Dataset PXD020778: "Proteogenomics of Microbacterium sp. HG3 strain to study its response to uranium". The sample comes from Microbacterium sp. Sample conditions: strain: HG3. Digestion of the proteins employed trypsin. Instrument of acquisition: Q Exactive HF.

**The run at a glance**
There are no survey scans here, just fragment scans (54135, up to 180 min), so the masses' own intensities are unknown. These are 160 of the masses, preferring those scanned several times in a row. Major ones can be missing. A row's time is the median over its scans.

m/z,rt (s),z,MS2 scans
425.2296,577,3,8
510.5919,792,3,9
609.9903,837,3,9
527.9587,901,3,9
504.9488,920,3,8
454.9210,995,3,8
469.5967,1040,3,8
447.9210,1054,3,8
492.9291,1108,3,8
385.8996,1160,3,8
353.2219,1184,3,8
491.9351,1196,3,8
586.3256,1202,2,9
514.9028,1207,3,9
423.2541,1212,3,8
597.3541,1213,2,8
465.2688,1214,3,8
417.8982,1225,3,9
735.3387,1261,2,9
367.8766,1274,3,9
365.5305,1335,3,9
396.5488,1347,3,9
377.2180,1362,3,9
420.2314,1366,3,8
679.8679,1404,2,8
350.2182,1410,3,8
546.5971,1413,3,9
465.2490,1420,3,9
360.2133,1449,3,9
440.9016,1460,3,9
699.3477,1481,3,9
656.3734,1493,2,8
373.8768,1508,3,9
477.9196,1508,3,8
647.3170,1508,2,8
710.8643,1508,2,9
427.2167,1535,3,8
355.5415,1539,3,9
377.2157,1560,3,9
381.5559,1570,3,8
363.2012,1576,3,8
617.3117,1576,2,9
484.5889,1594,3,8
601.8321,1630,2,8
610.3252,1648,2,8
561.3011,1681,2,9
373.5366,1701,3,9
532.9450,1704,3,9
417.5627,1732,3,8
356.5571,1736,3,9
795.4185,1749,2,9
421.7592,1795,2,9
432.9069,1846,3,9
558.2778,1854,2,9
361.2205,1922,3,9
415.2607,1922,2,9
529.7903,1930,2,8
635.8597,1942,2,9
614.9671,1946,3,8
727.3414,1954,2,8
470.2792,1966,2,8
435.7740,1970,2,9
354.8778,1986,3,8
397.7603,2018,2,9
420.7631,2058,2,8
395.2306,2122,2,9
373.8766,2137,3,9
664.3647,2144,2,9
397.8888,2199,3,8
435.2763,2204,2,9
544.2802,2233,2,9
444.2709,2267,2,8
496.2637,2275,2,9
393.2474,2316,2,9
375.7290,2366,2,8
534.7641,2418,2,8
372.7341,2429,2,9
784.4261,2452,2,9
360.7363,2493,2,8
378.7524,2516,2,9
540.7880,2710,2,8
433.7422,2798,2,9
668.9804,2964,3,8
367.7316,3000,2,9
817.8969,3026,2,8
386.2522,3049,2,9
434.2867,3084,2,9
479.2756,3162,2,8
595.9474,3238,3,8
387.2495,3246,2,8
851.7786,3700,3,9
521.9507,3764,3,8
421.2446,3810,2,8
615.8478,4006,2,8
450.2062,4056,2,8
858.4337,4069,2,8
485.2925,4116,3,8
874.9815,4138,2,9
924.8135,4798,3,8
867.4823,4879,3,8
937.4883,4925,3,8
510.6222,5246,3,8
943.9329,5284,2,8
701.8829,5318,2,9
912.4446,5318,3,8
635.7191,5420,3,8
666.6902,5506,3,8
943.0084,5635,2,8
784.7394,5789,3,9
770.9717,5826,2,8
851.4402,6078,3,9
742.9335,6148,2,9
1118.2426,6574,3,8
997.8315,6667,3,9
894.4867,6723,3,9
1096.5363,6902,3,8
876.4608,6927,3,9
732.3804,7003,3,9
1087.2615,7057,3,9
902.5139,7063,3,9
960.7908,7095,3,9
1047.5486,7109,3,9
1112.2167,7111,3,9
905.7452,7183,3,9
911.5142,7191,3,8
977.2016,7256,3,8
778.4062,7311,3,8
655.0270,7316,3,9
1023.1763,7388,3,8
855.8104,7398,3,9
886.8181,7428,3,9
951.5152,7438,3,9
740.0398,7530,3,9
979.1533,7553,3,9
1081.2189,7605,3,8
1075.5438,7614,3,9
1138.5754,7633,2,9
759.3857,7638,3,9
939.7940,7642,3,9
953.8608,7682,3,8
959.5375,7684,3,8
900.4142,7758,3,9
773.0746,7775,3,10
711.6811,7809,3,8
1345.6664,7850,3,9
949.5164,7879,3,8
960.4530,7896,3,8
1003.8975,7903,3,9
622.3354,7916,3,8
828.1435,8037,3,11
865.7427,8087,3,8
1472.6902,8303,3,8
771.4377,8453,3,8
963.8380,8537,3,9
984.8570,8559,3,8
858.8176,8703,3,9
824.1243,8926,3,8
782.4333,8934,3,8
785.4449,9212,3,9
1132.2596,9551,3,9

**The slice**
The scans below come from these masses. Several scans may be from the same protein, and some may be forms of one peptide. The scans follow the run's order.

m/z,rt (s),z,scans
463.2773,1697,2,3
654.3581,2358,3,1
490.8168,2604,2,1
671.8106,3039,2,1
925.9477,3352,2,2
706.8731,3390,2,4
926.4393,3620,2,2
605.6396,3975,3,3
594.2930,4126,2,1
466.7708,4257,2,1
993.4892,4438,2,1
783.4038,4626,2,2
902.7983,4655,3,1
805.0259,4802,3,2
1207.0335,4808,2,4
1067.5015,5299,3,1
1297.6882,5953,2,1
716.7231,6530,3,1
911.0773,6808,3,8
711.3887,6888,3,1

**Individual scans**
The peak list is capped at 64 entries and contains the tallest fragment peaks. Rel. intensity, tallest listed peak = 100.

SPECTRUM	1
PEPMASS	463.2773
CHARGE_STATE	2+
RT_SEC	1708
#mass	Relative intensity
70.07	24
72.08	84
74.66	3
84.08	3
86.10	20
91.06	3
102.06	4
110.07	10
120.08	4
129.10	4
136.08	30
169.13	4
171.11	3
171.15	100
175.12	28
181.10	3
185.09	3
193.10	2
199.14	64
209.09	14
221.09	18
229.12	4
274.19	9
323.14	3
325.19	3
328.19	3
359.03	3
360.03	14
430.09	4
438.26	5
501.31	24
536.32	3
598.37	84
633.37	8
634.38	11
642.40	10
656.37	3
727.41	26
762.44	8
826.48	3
Fragment annotation: 175.12 (y1 +R); 274.19 (y2 +V); 501.31 (y5 +GGL); 598.37 (y6 +P); 727.41 (y7 +E); 826.48 (y8 +V); 199.14 (b2 +VV); 328.19 (b3 +E); 171.15 (a2); 171.11 (internal GL); 229.12 (internal VE); 325.19 (internal PGGL); 70.07 (imm. P); 72.08 (imm. V); 86.10 (imm. L/I); 102.06 (imm. E)
Candidate sequences:
1. VVEPGGLVR - 0.99
From: PH domain-containing protein (MLI01_18970, A0A4Y4B8G2, Microbacterium maritypicum)

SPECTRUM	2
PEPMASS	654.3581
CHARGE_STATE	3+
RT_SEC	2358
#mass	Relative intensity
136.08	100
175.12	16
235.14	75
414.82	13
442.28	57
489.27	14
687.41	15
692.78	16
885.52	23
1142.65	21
Fragment annotation: 175.12 (y1 +R); 489.27 (y5); 687.41 (y7 +VV); 885.52 (y9 +PT); 1142.65 (y12 +ASV); 136.08 (imm. Y)
Candidate sequences:
1. IRDRYDASVPTVVGAVSR - 0.90
From: Methionine synthase (F6W70_02105, A0AAD3X2W4, Microbacterium maritypicum)

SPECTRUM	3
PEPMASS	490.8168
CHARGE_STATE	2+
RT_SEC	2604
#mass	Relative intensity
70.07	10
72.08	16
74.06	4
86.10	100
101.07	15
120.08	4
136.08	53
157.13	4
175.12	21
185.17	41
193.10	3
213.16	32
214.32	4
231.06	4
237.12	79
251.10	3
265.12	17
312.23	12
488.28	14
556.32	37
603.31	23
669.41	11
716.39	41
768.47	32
Fragment annotation: 175.12 (y1 +R); 556.32 (y5); 669.41 (y6 +I); 768.47 (y7 +V); 213.16 (b2 +IV); 312.23 (b3 +V); 185.17 (a2); 70.07 (imm. P); 72.08 (imm. V); 86.10 (imm. L/I); 101.07 (imm. Q)
Candidate sequences:
1. IVVIPQGVR - 0.99
From: ABC transporter permease (DC432_12480, A0A2T7W7P2, Microbacterium testaceum)

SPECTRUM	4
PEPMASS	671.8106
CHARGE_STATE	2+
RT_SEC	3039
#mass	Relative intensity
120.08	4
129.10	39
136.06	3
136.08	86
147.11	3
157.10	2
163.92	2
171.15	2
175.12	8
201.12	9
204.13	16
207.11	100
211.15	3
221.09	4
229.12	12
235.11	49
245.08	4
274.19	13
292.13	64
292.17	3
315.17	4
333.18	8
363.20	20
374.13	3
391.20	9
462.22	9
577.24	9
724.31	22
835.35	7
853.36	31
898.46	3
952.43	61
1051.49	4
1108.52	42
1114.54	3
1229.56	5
Fragment annotation: 147.11 (y1 +K); 204.13 (y2 +G); 333.18 (y3 +E); 462.22 (y4 +E); 577.24 (y5 +D); 724.31 (y6 +F); 853.36 (y7 +E); 952.43 (y8 +V); 1051.49 (y9 +V); 1108.52 (y10 +G); 235.11 (b2 +AY); 292.13 (b3 +G); 391.20 (b4 +V); 129.10 (y1-H2O); 315.17 (y3-H2O); 835.35 (y7-H2O); 207.11 (a2); 363.20 (a4); 157.10 (internal GV); 201.12 (internal VE-CO); 221.09 (internal YG); 229.12 (internal VE); 245.08 (internal DE); 120.08 (imm. F); 136.08 (imm. Y)
Candidate sequences:
1. AYGVVEFDEEGK - 0.99

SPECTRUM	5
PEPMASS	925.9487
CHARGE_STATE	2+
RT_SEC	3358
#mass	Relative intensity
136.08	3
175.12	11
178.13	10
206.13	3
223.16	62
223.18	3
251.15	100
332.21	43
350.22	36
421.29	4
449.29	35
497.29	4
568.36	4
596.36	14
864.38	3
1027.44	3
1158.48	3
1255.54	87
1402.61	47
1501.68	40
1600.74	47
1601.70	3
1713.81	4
Fragment annotation: 175.12 (y1 +R); 864.38 (y8); 1027.44 (y9 +Y); 1158.48 (y10 +M); 1255.54 (y11 +P); 1402.61 (y12 +F); 1501.68 (y13 +V); 1600.74 (y14 +V); 251.15 (b2 +HL); 350.22 (b3 +V); 449.29 (b4 +V); 596.36 (b5 +F); 332.21 (b3-H2O); 223.16 (a2); 421.29 (a4); 568.36 (a5); 136.08 (imm. Y)
Candidate sequences:
1. HLVVFPMYTQNGSSDR - 0.99
From: DUF6421 family protein (NMQ05_14960, A0ACD4B4T4, Microbacterium maritypicum)

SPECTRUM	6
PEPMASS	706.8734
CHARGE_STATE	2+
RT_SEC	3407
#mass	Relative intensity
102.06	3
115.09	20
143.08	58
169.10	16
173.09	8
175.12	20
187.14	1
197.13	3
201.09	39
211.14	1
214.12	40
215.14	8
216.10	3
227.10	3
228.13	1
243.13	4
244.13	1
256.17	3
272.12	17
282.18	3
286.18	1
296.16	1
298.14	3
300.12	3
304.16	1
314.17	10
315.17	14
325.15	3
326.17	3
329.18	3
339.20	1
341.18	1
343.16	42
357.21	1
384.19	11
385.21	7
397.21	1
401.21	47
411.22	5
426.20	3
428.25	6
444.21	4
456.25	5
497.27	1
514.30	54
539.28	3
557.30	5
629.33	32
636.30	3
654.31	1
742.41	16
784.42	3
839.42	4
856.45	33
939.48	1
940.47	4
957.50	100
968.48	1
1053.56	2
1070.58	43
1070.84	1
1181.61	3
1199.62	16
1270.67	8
Fragment annotation: 175.12 (y1 +R); 304.16 (y2 +E); 401.21 (y3 +P); 514.30 (y4 +L); 629.33 (y5 +D); 742.41 (y6 +L); 856.45 (y7 +N); 957.50 (y8 +T); 1070.58 (y9 +I); 1199.62 (y10 +E); 1270.67 (y11 +A); 143.08 (b2 +AA); 214.12 (b3 +A); 343.16 (b4 +E); 456.25 (b5 +I); 557.30 (b6 +T); 784.42 (b8 +NL); 384.19 (y3-NH3); 497.27 (y4-NH3); 839.42 (y7-NH3); 940.47 (y8-NH3); 1053.56 (y9-NH3); 1181.61 (y10-H2O); 325.15 (b4-H2O); 539.28 (b6-H2O); 654.31 (b7-NH3); 115.09 (a2); 315.17 (a4); 428.25 (a5); 173.09 (internal AE-CO); 187.14 (internal IT-CO); 197.13 (internal IT-H2O); 201.09 (internal AE); 211.14 (internal LP); 215.14 (internal IT); 216.10 (internal TN); 227.10 (internal PE); 228.13 (internal NL); 243.13 (internal EI); 272.12 (internal AAE); 296.16 (internal AEI-H2O); 314.17 (internal AEI); 326.17 (internal DLP); 329.18 (internal ITN); 385.21 (internal AAEI); 444.21 (internal TNLD); 102.06 (imm. E)
Candidate sequences:
1. AAAEITNLDLPER - 0.99
From: DUF6421 family protein (NMQ05_14960, A0ACD4B4T4, Microbacterium maritypicum)

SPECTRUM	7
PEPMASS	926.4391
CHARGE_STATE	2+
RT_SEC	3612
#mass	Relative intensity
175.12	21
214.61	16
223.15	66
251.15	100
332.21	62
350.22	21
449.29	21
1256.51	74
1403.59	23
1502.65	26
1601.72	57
Relative to scan 5, this peptide measures about 0.98 Da heavier. Shared peaks include that scan's b2, b3, b4 and y1. Moved by the same mass: scan 5's y11 to 1256.51, y12 to 1403.59, y13 to 1502.65, y14 to 1601.72.
Fragment annotation: 175.12 (y1 +R); 1256.51 (y11); 1403.59 (y12 +F); 1502.65 (y13 +V); 1601.72 (y14 +V); 251.15 (b2 +HL); 350.22 (b3 +V); 449.29 (b4 +V); 332.21 (b3-H2O); 223.15 (a2)
Candidate sequences:
1. HLVVFPMYTQN[+0.9840]GSSDR - 0.75
2. HLVVFPMYTQ[+0.9840]NGSSDR - 0.15
From: DUF6421 family protein (NMQ05_14960, A0ACD4B4T4, Microbacterium maritypicum)

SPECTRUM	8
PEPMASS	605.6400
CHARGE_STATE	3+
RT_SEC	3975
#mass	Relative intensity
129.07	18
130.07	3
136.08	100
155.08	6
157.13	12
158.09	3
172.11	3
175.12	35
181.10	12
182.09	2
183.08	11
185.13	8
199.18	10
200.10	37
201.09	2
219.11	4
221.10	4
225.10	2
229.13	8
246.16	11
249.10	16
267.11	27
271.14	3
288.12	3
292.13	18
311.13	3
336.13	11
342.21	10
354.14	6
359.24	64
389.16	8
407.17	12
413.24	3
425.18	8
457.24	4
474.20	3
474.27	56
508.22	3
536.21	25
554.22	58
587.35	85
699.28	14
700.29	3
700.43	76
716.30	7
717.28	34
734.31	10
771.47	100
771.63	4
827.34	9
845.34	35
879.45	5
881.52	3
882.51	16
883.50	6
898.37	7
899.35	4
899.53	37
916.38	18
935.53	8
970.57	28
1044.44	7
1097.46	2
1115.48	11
Fragment annotation: 175.12 (y1 +R); 246.16 (y2 +A); 359.24 (y3 +L); 474.27 (y4 +D); 587.35 (y5 +I); 700.43 (y6 +L); 771.47 (y7 +A); 899.53 (y8 +Q); 970.57 (y9 +A); 267.11 (b2 +EH); 354.14 (b3 +S); 425.18 (b4 +A); 554.22 (b5 +E); 717.28 (b6 +Y); 845.34 (b7 +Q); 916.38 (b8 +A); 1044.44 (b9 +Q); 1115.48 (b10 +A); 158.09 (y1-NH3); 229.13 (y2-NH3); 457.24 (y4-NH3); 881.52 (y8-H2O); 882.51 (y8-NH3); 249.10 (b2-H2O); 336.13 (b3-H2O); 407.17 (b4-H2O); 536.21 (b5-H2O); 699.28 (b6-H2O); 827.34 (b7-H2O); 898.37 (b8-H2O); 899.35 (b8-NH3); 1097.46 (b10-H2O); 157.13 (internal AL-CO); 172.11 (internal QA-CO); 183.08 (internal AE-H2O); 185.13 (internal AL); 200.10 (internal QA); 201.09 (internal AE); 225.10 (internal HS); 271.14 (internal AQA); 288.12 (internal SAE); 292.13 (internal YQ); 413.24 (internal ALID); 136.08 (imm. Y)
Candidate sequences:
1. EHSAEYQAQALIDLAR - 0.99
From: 2-methylcitrate dehydratase (PWF71_15145, A0AAJ5VAD7, Microbacterium maritypicum)

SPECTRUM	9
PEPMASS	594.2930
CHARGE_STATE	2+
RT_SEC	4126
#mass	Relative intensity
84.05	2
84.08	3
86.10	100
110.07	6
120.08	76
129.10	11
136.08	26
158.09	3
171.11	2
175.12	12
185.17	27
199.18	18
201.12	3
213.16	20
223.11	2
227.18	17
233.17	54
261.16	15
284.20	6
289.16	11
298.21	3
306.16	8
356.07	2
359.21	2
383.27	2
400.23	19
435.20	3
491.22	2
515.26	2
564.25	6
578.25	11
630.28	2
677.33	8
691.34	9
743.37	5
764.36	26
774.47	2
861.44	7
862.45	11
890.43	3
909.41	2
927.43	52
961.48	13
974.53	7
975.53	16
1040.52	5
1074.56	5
Fragment annotation: 175.12 (y1 +R); 306.16 (y2 +M); 435.20 (y3 +E); 564.25 (y4 +E); 677.33 (y5 +L); 764.36 (y6 +S); 927.43 (y7 +Y); 1040.52 (y8 +L); 261.16 (b2 +FL); 158.09 (y1-NH3); 909.41 (y7-H2O); 233.17 (a2); 201.12 (internal SL); 84.05 (imm. E-H2O); 86.10 (imm. L/I); 120.08 (imm. F); 136.08 (imm. Y)
Candidate sequences:
1. FLYSLEEMR - 0.99
From: DUF6421 family protein (NMQ05_14960, A0ACD4B4T4, Microbacterium maritypicum)

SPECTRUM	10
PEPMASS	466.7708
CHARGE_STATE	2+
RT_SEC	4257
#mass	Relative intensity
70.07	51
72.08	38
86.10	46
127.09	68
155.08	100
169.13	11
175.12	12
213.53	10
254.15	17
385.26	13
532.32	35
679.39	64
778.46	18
Fragment annotation: 175.12 (y1 +R); 385.26 (y3 +PL); 532.32 (y4 +F); 679.39 (y5 +F); 778.46 (y6 +V); 155.08 (b2 +GP); 254.15 (b3 +V); 127.09 (a2); 70.07 (imm. P); 72.08 (imm. V); 86.10 (imm. L/I)
Candidate sequences:
1. GPVFFPLR - 0.99
From: ABC transporter permease (DC432_12480, A0A2T7W7P2, Microbacterium testaceum)

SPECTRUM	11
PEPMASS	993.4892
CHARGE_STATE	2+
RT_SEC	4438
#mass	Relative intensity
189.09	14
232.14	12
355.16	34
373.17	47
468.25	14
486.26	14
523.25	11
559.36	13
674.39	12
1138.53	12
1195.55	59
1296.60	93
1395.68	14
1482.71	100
Fragment annotation: 232.14 (y2 +GR); 559.36 (y5 +ITL); 674.39 (y6 +D); 1138.53 (y10); 1195.55 (y11 +G); 1296.60 (y12 +T); 1395.68 (y13 +V); 1482.71 (y14 +S); 189.09 (b2 +ST); 373.17 (b4-H2O); 486.26 (b5-H2O)
Candidate sequences:
1. STTTISVTGDDAYDITLGR - 0.99

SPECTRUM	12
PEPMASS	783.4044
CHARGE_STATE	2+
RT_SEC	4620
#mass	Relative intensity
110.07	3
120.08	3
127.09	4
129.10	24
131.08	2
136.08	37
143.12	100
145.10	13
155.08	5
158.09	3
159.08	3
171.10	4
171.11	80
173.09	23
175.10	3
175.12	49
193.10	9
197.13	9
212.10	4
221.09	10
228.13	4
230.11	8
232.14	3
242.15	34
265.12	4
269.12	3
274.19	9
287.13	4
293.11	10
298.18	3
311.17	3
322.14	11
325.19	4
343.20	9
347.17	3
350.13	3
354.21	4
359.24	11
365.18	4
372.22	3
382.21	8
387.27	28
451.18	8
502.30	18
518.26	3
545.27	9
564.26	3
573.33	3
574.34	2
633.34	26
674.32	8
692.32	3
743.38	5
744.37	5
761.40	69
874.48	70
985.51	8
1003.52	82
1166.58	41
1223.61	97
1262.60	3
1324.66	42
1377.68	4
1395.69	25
Fragment annotation: 175.12 (y1 +R); 274.19 (y2 +V); 387.27 (y3 +L); 502.30 (y4 +D); 633.34 (y5 +M); 761.40 (y6 +Q); 874.48 (y7 +I); 1003.52 (y8 +E); 1166.58 (y9 +Y); 1223.61 (y10 +G); 1324.66 (y11 +T); 1395.69 (y12 +A); 171.11 (b2 +GI); 242.15 (b3 +A); 343.20 (b4 +T); 692.32 (b7 +GYE); 158.09 (y1-NH3); 743.38 (y6-H2O); 744.37 (y6-NH3); 985.51 (y8-H2O); 1377.68 (y12-H2O); 325.19 (b4-H2O); 382.21 (b5-H2O); 545.27 (b6-H2O); 674.32 (b7-H2O); 143.12 (a2); 131.08 (internal TG-CO); 145.10 (internal AT-CO); 155.08 (internal AT-H2O); 159.08 (internal TG); 173.09 (internal AT); 193.10 (internal GY-CO); 212.10 (internal ATG-H2O); 221.09 (internal GY); 230.11 (internal ATG); 265.12 (internal YE-CO); 293.11 (internal YE); 322.14 (internal TGY); 350.13 (internal GYE); 451.18 (internal TGYE); 136.08 (imm. Y)
Candidate sequences:
1. GIATGYEIQMDLVR - 0.99
From: 2-methylcitrate dehydratase (PWF71_15145, A0AAJ5VAD7, Microbacterium maritypicum)

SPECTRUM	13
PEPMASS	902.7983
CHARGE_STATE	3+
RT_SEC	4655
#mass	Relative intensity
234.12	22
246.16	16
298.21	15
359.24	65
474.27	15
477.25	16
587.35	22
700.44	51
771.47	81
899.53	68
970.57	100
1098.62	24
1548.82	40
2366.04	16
Against scan 8, the neutral mass is about 891.47 Da heavier. The peaks in common include that scan's y2, y3, y4, y5, y6, y7, y8 and y9.
Fragment annotation: 246.16 (y2 +AR); 359.24 (y3 +L); 474.27 (y4 +D); 587.35 (y5 +I); 700.44 (y6 +L); 771.47 (y7 +A); 899.53 (y8 +Q); 970.57 (y9 +A); 1098.62 (y10 +Q); 1548.82 (y14); 298.21 (b3 +AIL)
Candidate sequences:
1. AILDSYTKEHSAEYQAQALIDLAR - 0.90
From: 2-methylcitrate dehydratase (PWF71_15145, A0AAJ5VAD7, Microbacterium maritypicum)

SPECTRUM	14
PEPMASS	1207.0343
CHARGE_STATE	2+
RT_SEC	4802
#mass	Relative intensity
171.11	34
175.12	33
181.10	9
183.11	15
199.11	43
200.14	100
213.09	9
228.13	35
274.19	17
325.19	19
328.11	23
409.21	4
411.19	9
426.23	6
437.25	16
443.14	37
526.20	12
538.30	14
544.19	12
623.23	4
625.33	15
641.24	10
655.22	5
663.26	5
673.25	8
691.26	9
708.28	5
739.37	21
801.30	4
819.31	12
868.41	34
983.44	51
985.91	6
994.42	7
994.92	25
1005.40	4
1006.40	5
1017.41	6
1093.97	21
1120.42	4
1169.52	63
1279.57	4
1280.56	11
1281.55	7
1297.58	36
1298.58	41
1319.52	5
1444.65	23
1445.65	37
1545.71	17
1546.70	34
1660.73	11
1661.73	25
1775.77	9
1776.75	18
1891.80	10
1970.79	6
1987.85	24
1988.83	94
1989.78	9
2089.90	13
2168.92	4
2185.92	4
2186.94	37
Fragment annotation: 175.12 (y1 +R); 274.19 (y2 +V); 437.25 (y3 +Y); 538.30 (y4 +T); 625.33 (y5 +S); 739.37 (y6 +N); 868.41 (y7 +E); 983.44 (y8 +D); 1169.52 (y9 +W); 1297.58 (y10 +Q); 1444.65 (y11 +F); 1545.71 (y12 +T); 1660.73 (y13 +D); 994.42 (y16++ +PDD); 2185.92 (y18 +PT); 228.13 (b2 +NL); 325.19 (b3 +P); 426.23 (b4 +T); 1279.57 (y10-H2O); 1280.56 (y10-NH3); 1970.79 (y16-NH3); 985.91 (y16-NH3++); 2168.92 (y18-NH3); 409.21 (b4-NH3); 200.14 (a2); 171.11 (internal PT-CO); 181.10 (internal PT-H2O); 199.11 (internal PT); 213.09 (internal PD); 328.11 (internal PDD); 411.19 (internal PTPD); 443.14 (internal PDDD); 544.19 (internal PDDDT); 641.24 (internal PTPDDD); 691.26 (internal PDDDTF); 1298.58 (y10 iso1); 1445.65 (y11 iso1)
Candidate sequences:
1. NLPTPDDDTFQWDENSTYVR - 0.99

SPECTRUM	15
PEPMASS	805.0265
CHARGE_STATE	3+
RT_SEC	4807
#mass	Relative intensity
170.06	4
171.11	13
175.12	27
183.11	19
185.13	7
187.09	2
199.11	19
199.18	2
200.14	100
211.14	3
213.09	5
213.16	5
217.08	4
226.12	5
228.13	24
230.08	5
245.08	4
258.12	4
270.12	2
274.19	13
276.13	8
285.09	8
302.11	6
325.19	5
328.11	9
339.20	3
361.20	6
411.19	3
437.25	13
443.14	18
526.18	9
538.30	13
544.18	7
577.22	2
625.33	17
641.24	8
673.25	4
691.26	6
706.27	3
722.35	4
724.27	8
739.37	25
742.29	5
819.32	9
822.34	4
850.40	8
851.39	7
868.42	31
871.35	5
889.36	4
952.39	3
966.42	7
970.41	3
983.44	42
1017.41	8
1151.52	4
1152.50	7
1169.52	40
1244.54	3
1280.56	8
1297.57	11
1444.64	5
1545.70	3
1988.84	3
Same neutral mass as scan 14, at another charge and at about the same time. Shared peaks include that scan's y5, y6, y7, y8, y9, y10, y11 and y12.
Fragment annotation: 175.12 (y1 +R); 274.19 (y2 +V); 437.25 (y3 +Y); 538.30 (y4 +T); 625.33 (y5 +S); 739.37 (y6 +N); 868.42 (y7 +E); 983.44 (y8 +D); 1169.52 (y9 +W); 1297.57 (y10 +Q); 1444.64 (y11 +F); 1545.70 (y12 +T); 228.13 (b2 +NL); 325.19 (b3 +P); 1244.54 (b11); 722.35 (y6-NH3); 850.40 (y7-H2O); 851.39 (y7-NH3); 966.42 (y8-NH3); 1151.52 (y9-H2O); 1152.50 (y9-NH3); 1280.56 (y10-NH3); 952.39 (b9-NH3); 200.14 (a2); 171.11 (internal PT-CO); 199.11 (internal PT); 211.14 (internal LP); 213.09 (internal PD); 217.08 (internal DT); 245.08 (internal DE); 276.13 (internal FQ); 302.11 (internal WD); 328.11 (internal PDD); 411.19 (internal PTPD); 443.14 (internal PDDD); 641.24 (internal PTPDDD); 691.26 (internal PDDDTF)
Candidate sequences:
1. NLPTPDDDTFQWDENSTYVR - 0.99

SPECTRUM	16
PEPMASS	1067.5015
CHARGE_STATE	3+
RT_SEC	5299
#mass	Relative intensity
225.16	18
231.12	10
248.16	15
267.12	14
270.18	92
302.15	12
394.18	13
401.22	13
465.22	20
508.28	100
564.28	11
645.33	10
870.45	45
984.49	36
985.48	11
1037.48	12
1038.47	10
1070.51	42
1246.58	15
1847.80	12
Fragment annotation: none made
Candidate sequences: not identified

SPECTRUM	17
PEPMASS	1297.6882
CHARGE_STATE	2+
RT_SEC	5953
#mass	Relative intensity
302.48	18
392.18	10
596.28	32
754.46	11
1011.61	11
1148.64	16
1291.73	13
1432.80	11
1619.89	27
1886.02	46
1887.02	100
Fragment annotation: 754.46 (y7); 1011.61 (y10 +GVT); 1148.64 (y11 +H); 1432.80 (y15); 1886.02 (y20); 392.18 (b3 +YDL); 596.28 (b5 +FG); 1887.02 (y20 iso1)
Candidate sequences:
1. YDLFGIPAVADAAAAHGVTPAQAVLR - 0.90

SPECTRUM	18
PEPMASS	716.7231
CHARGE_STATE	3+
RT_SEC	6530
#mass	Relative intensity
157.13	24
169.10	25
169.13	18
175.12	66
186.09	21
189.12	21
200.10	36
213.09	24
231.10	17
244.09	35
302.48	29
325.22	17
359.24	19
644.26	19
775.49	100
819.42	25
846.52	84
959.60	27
Fragment annotation: 175.12 (y1 +R); 359.24 (y3 +AL); 775.49 (y7); 846.52 (y8 +A); 959.60 (y9 +L); 186.09 (internal QG); 200.10 (internal AQ); 213.09 (internal TE-H2O); 231.10 (internal TE)
Candidate sequences:
1. QIM[+15.9949]QGSVTEAQLAGFLVALR - 0.90

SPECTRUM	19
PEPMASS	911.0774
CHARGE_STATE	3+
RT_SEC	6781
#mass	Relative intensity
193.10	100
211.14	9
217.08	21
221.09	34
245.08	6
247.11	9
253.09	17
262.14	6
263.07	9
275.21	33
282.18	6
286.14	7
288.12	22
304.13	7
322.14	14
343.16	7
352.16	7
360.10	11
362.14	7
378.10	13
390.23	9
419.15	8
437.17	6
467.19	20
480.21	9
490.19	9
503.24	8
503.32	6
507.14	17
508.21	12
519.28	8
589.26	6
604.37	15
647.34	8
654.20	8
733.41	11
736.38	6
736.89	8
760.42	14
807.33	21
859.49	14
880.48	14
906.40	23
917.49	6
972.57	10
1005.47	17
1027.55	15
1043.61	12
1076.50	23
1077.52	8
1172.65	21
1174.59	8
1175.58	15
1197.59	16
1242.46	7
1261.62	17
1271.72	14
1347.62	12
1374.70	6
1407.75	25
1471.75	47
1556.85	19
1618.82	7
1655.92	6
Fragment annotation: 275.21 (y2 +KK); 390.23 (y3 +D); 503.32 (y4 +L); 604.37 (y5 +T); 733.41 (y6 +E); 880.48 (y7 +F); 1027.55 (y8 +F); 1174.59 (y9 +M[+15.9949]); 1261.62 (y10 +S); 1374.70 (y11 +L); 1471.75 (y12 +P); 736.38 (y12++); 1618.82 (y13 +F); 221.09 (b2 +GY); 322.14 (b3 +T); 437.17 (b4 +D); 508.21 (b5 +A); 1407.75 (y12-CH4SO); 304.13 (b3-H2O); 419.15 (b4-H2O); 490.19 (b5-H2O); 589.26 (b6-H2O); 1242.46 (b11-H2O); 193.10 (a2); 480.21 (a5); 211.14 (internal PL); 217.08 (internal TD); 245.08 (internal DE); 247.11 (internal VM[+15.9949]); 263.07 (internal M[+15.9949]D); 286.14 (internal DAV); 288.12 (internal TDA); 360.10 (internal DDE); 362.14 (internal VM[+15.9949]D); 378.10 (internal M[+15.9949]DD); 507.14 (internal M[+15.9949]DDE); 736.89 (y12++ iso1)
Candidate sequences:
1. GYTDAVM[+15.9949]DDEFPLSM[+15.9949]FFETLDKK - 0.99
From: DUF6421 family protein (NMQ05_14960, A0ACD4B4T4, Microbacterium maritypicum)
Looks chimeric with: HDVDPNEVVAVGDLVEALVLQKEDK (3+, m/z 911.14): 253.09 (b2); 262.14 (y2); 352.16 (b3); 467.19 (b4); 519.28 (y4); 647.34 (y5); 760.42 (y6); 807.33 (b7); 859.49 (y7); 906.40 (b8); 972.57 (y8); 1005.47 (b9); 1043.61 (y9); 1076.50 (b10); 1172.65 (y10); 1175.58 (b11); 1271.72 (y11); 1347.62 (b13); 1556.85 (y14); 1655.92 (y15)

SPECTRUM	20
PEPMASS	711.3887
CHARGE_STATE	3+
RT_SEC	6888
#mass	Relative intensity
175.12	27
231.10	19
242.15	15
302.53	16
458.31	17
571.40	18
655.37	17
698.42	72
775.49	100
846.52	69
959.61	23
Relative to scan 18, the neutral mass is about 16.00 Da lighter. The peaks in common include that scan's y1, y7, y8 and y9.
Fragment annotation: 175.12 (y1 +R); 458.31 (y4 +VAL); 571.40 (y5 +L); 775.49 (y7 +GF); 846.52 (y8 +A); 959.61 (y9 +L); 242.15 (b2 +QI); 231.10 (internal TE)
Candidate sequences:
1. QIMQGSVTEAQLAGFLVALR - 0.90

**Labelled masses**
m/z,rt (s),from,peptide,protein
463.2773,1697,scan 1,VVEPGGLVR,PH domain-containing protein (A0A4Y4B8G2)
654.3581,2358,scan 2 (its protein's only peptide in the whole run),IRDRYDASVPTVVGAVSR,Methionine synthase (A0AAD3X2W4) (rests on one peptide)
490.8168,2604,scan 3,IVVIPQGVR,ABC transporter permease (A0A2T7W7P2)
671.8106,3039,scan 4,AYGVVEFDEEGK,-
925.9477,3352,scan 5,HLVVFPMYTQNGSSDR,DUF6421 family protein (A0ACD4B4T4)
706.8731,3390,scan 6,AAAEITNLDLPER,DUF6421 family protein (A0ACD4B4T4)
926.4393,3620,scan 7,HLVVFPMYTQN[+0.9840]GSSDR (site uncertain),DUF6421 family protein (A0ACD4B4T4)
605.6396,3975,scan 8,EHSAEYQAQALIDLAR,2-methylcitrate dehydratase (A0AAJ5VAD7)
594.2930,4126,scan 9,FLYSLEEMR,DUF6421 family protein (A0ACD4B4T4)
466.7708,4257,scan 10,GPVFFPLR,ABC transporter permease (A0A2T7W7P2)
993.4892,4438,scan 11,STTTISVTGDDAYDITLGR,-
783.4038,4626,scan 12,GIATGYEIQMDLVR,2-methylcitrate dehydratase (A0AAJ5VAD7)
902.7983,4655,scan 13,AILDSYTKEHSAEYQAQALIDLAR,2-methylcitrate dehydratase (A0AAJ5VAD7)
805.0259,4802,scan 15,NLPTPDDDTFQWDENSTYVR,-
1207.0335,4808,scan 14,NLPTPDDDTFQWDENSTYVR,-
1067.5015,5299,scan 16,unknown,-
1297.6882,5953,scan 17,YDLFGIPAVADAAAAHGVTPAQAVLR,-
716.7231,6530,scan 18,QIM[+15.9949]QGSVTEAQLAGFLVALR,-
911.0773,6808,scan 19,GYTDAVM[+15.9949]DDEFPLSM[+15.9949]FFETLDKK,DUF6421 family protein (A0ACD4B4T4)
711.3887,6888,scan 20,QIMQGSVTEAQLAGFLVALR,-

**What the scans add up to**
- Scans 3 and 10: 2 peptides of ABC transporter permease (DC432_12480, A0A2T7W7P2, Microbacterium testaceum). These scans cover residues 108-115 and 200-208 of its 288 residues.
- Scans 5, 6, 7, 9 and 19: 4 peptides of DUF6421 family protein (NMQ05_14960, A0ACD4B4T4, Microbacterium maritypicum). These scans cover residues 126-141, 221-233, 278-286 and 441-463 of its 479 residues.
- Scans 8, 12 and 13: 3 peptides of 2-methylcitrate dehydratase (PWF71_15145, A0AAJ5VAD7, Microbacterium maritypicum). These scans cover residues 148-161 and 281-304 of its 508 residues.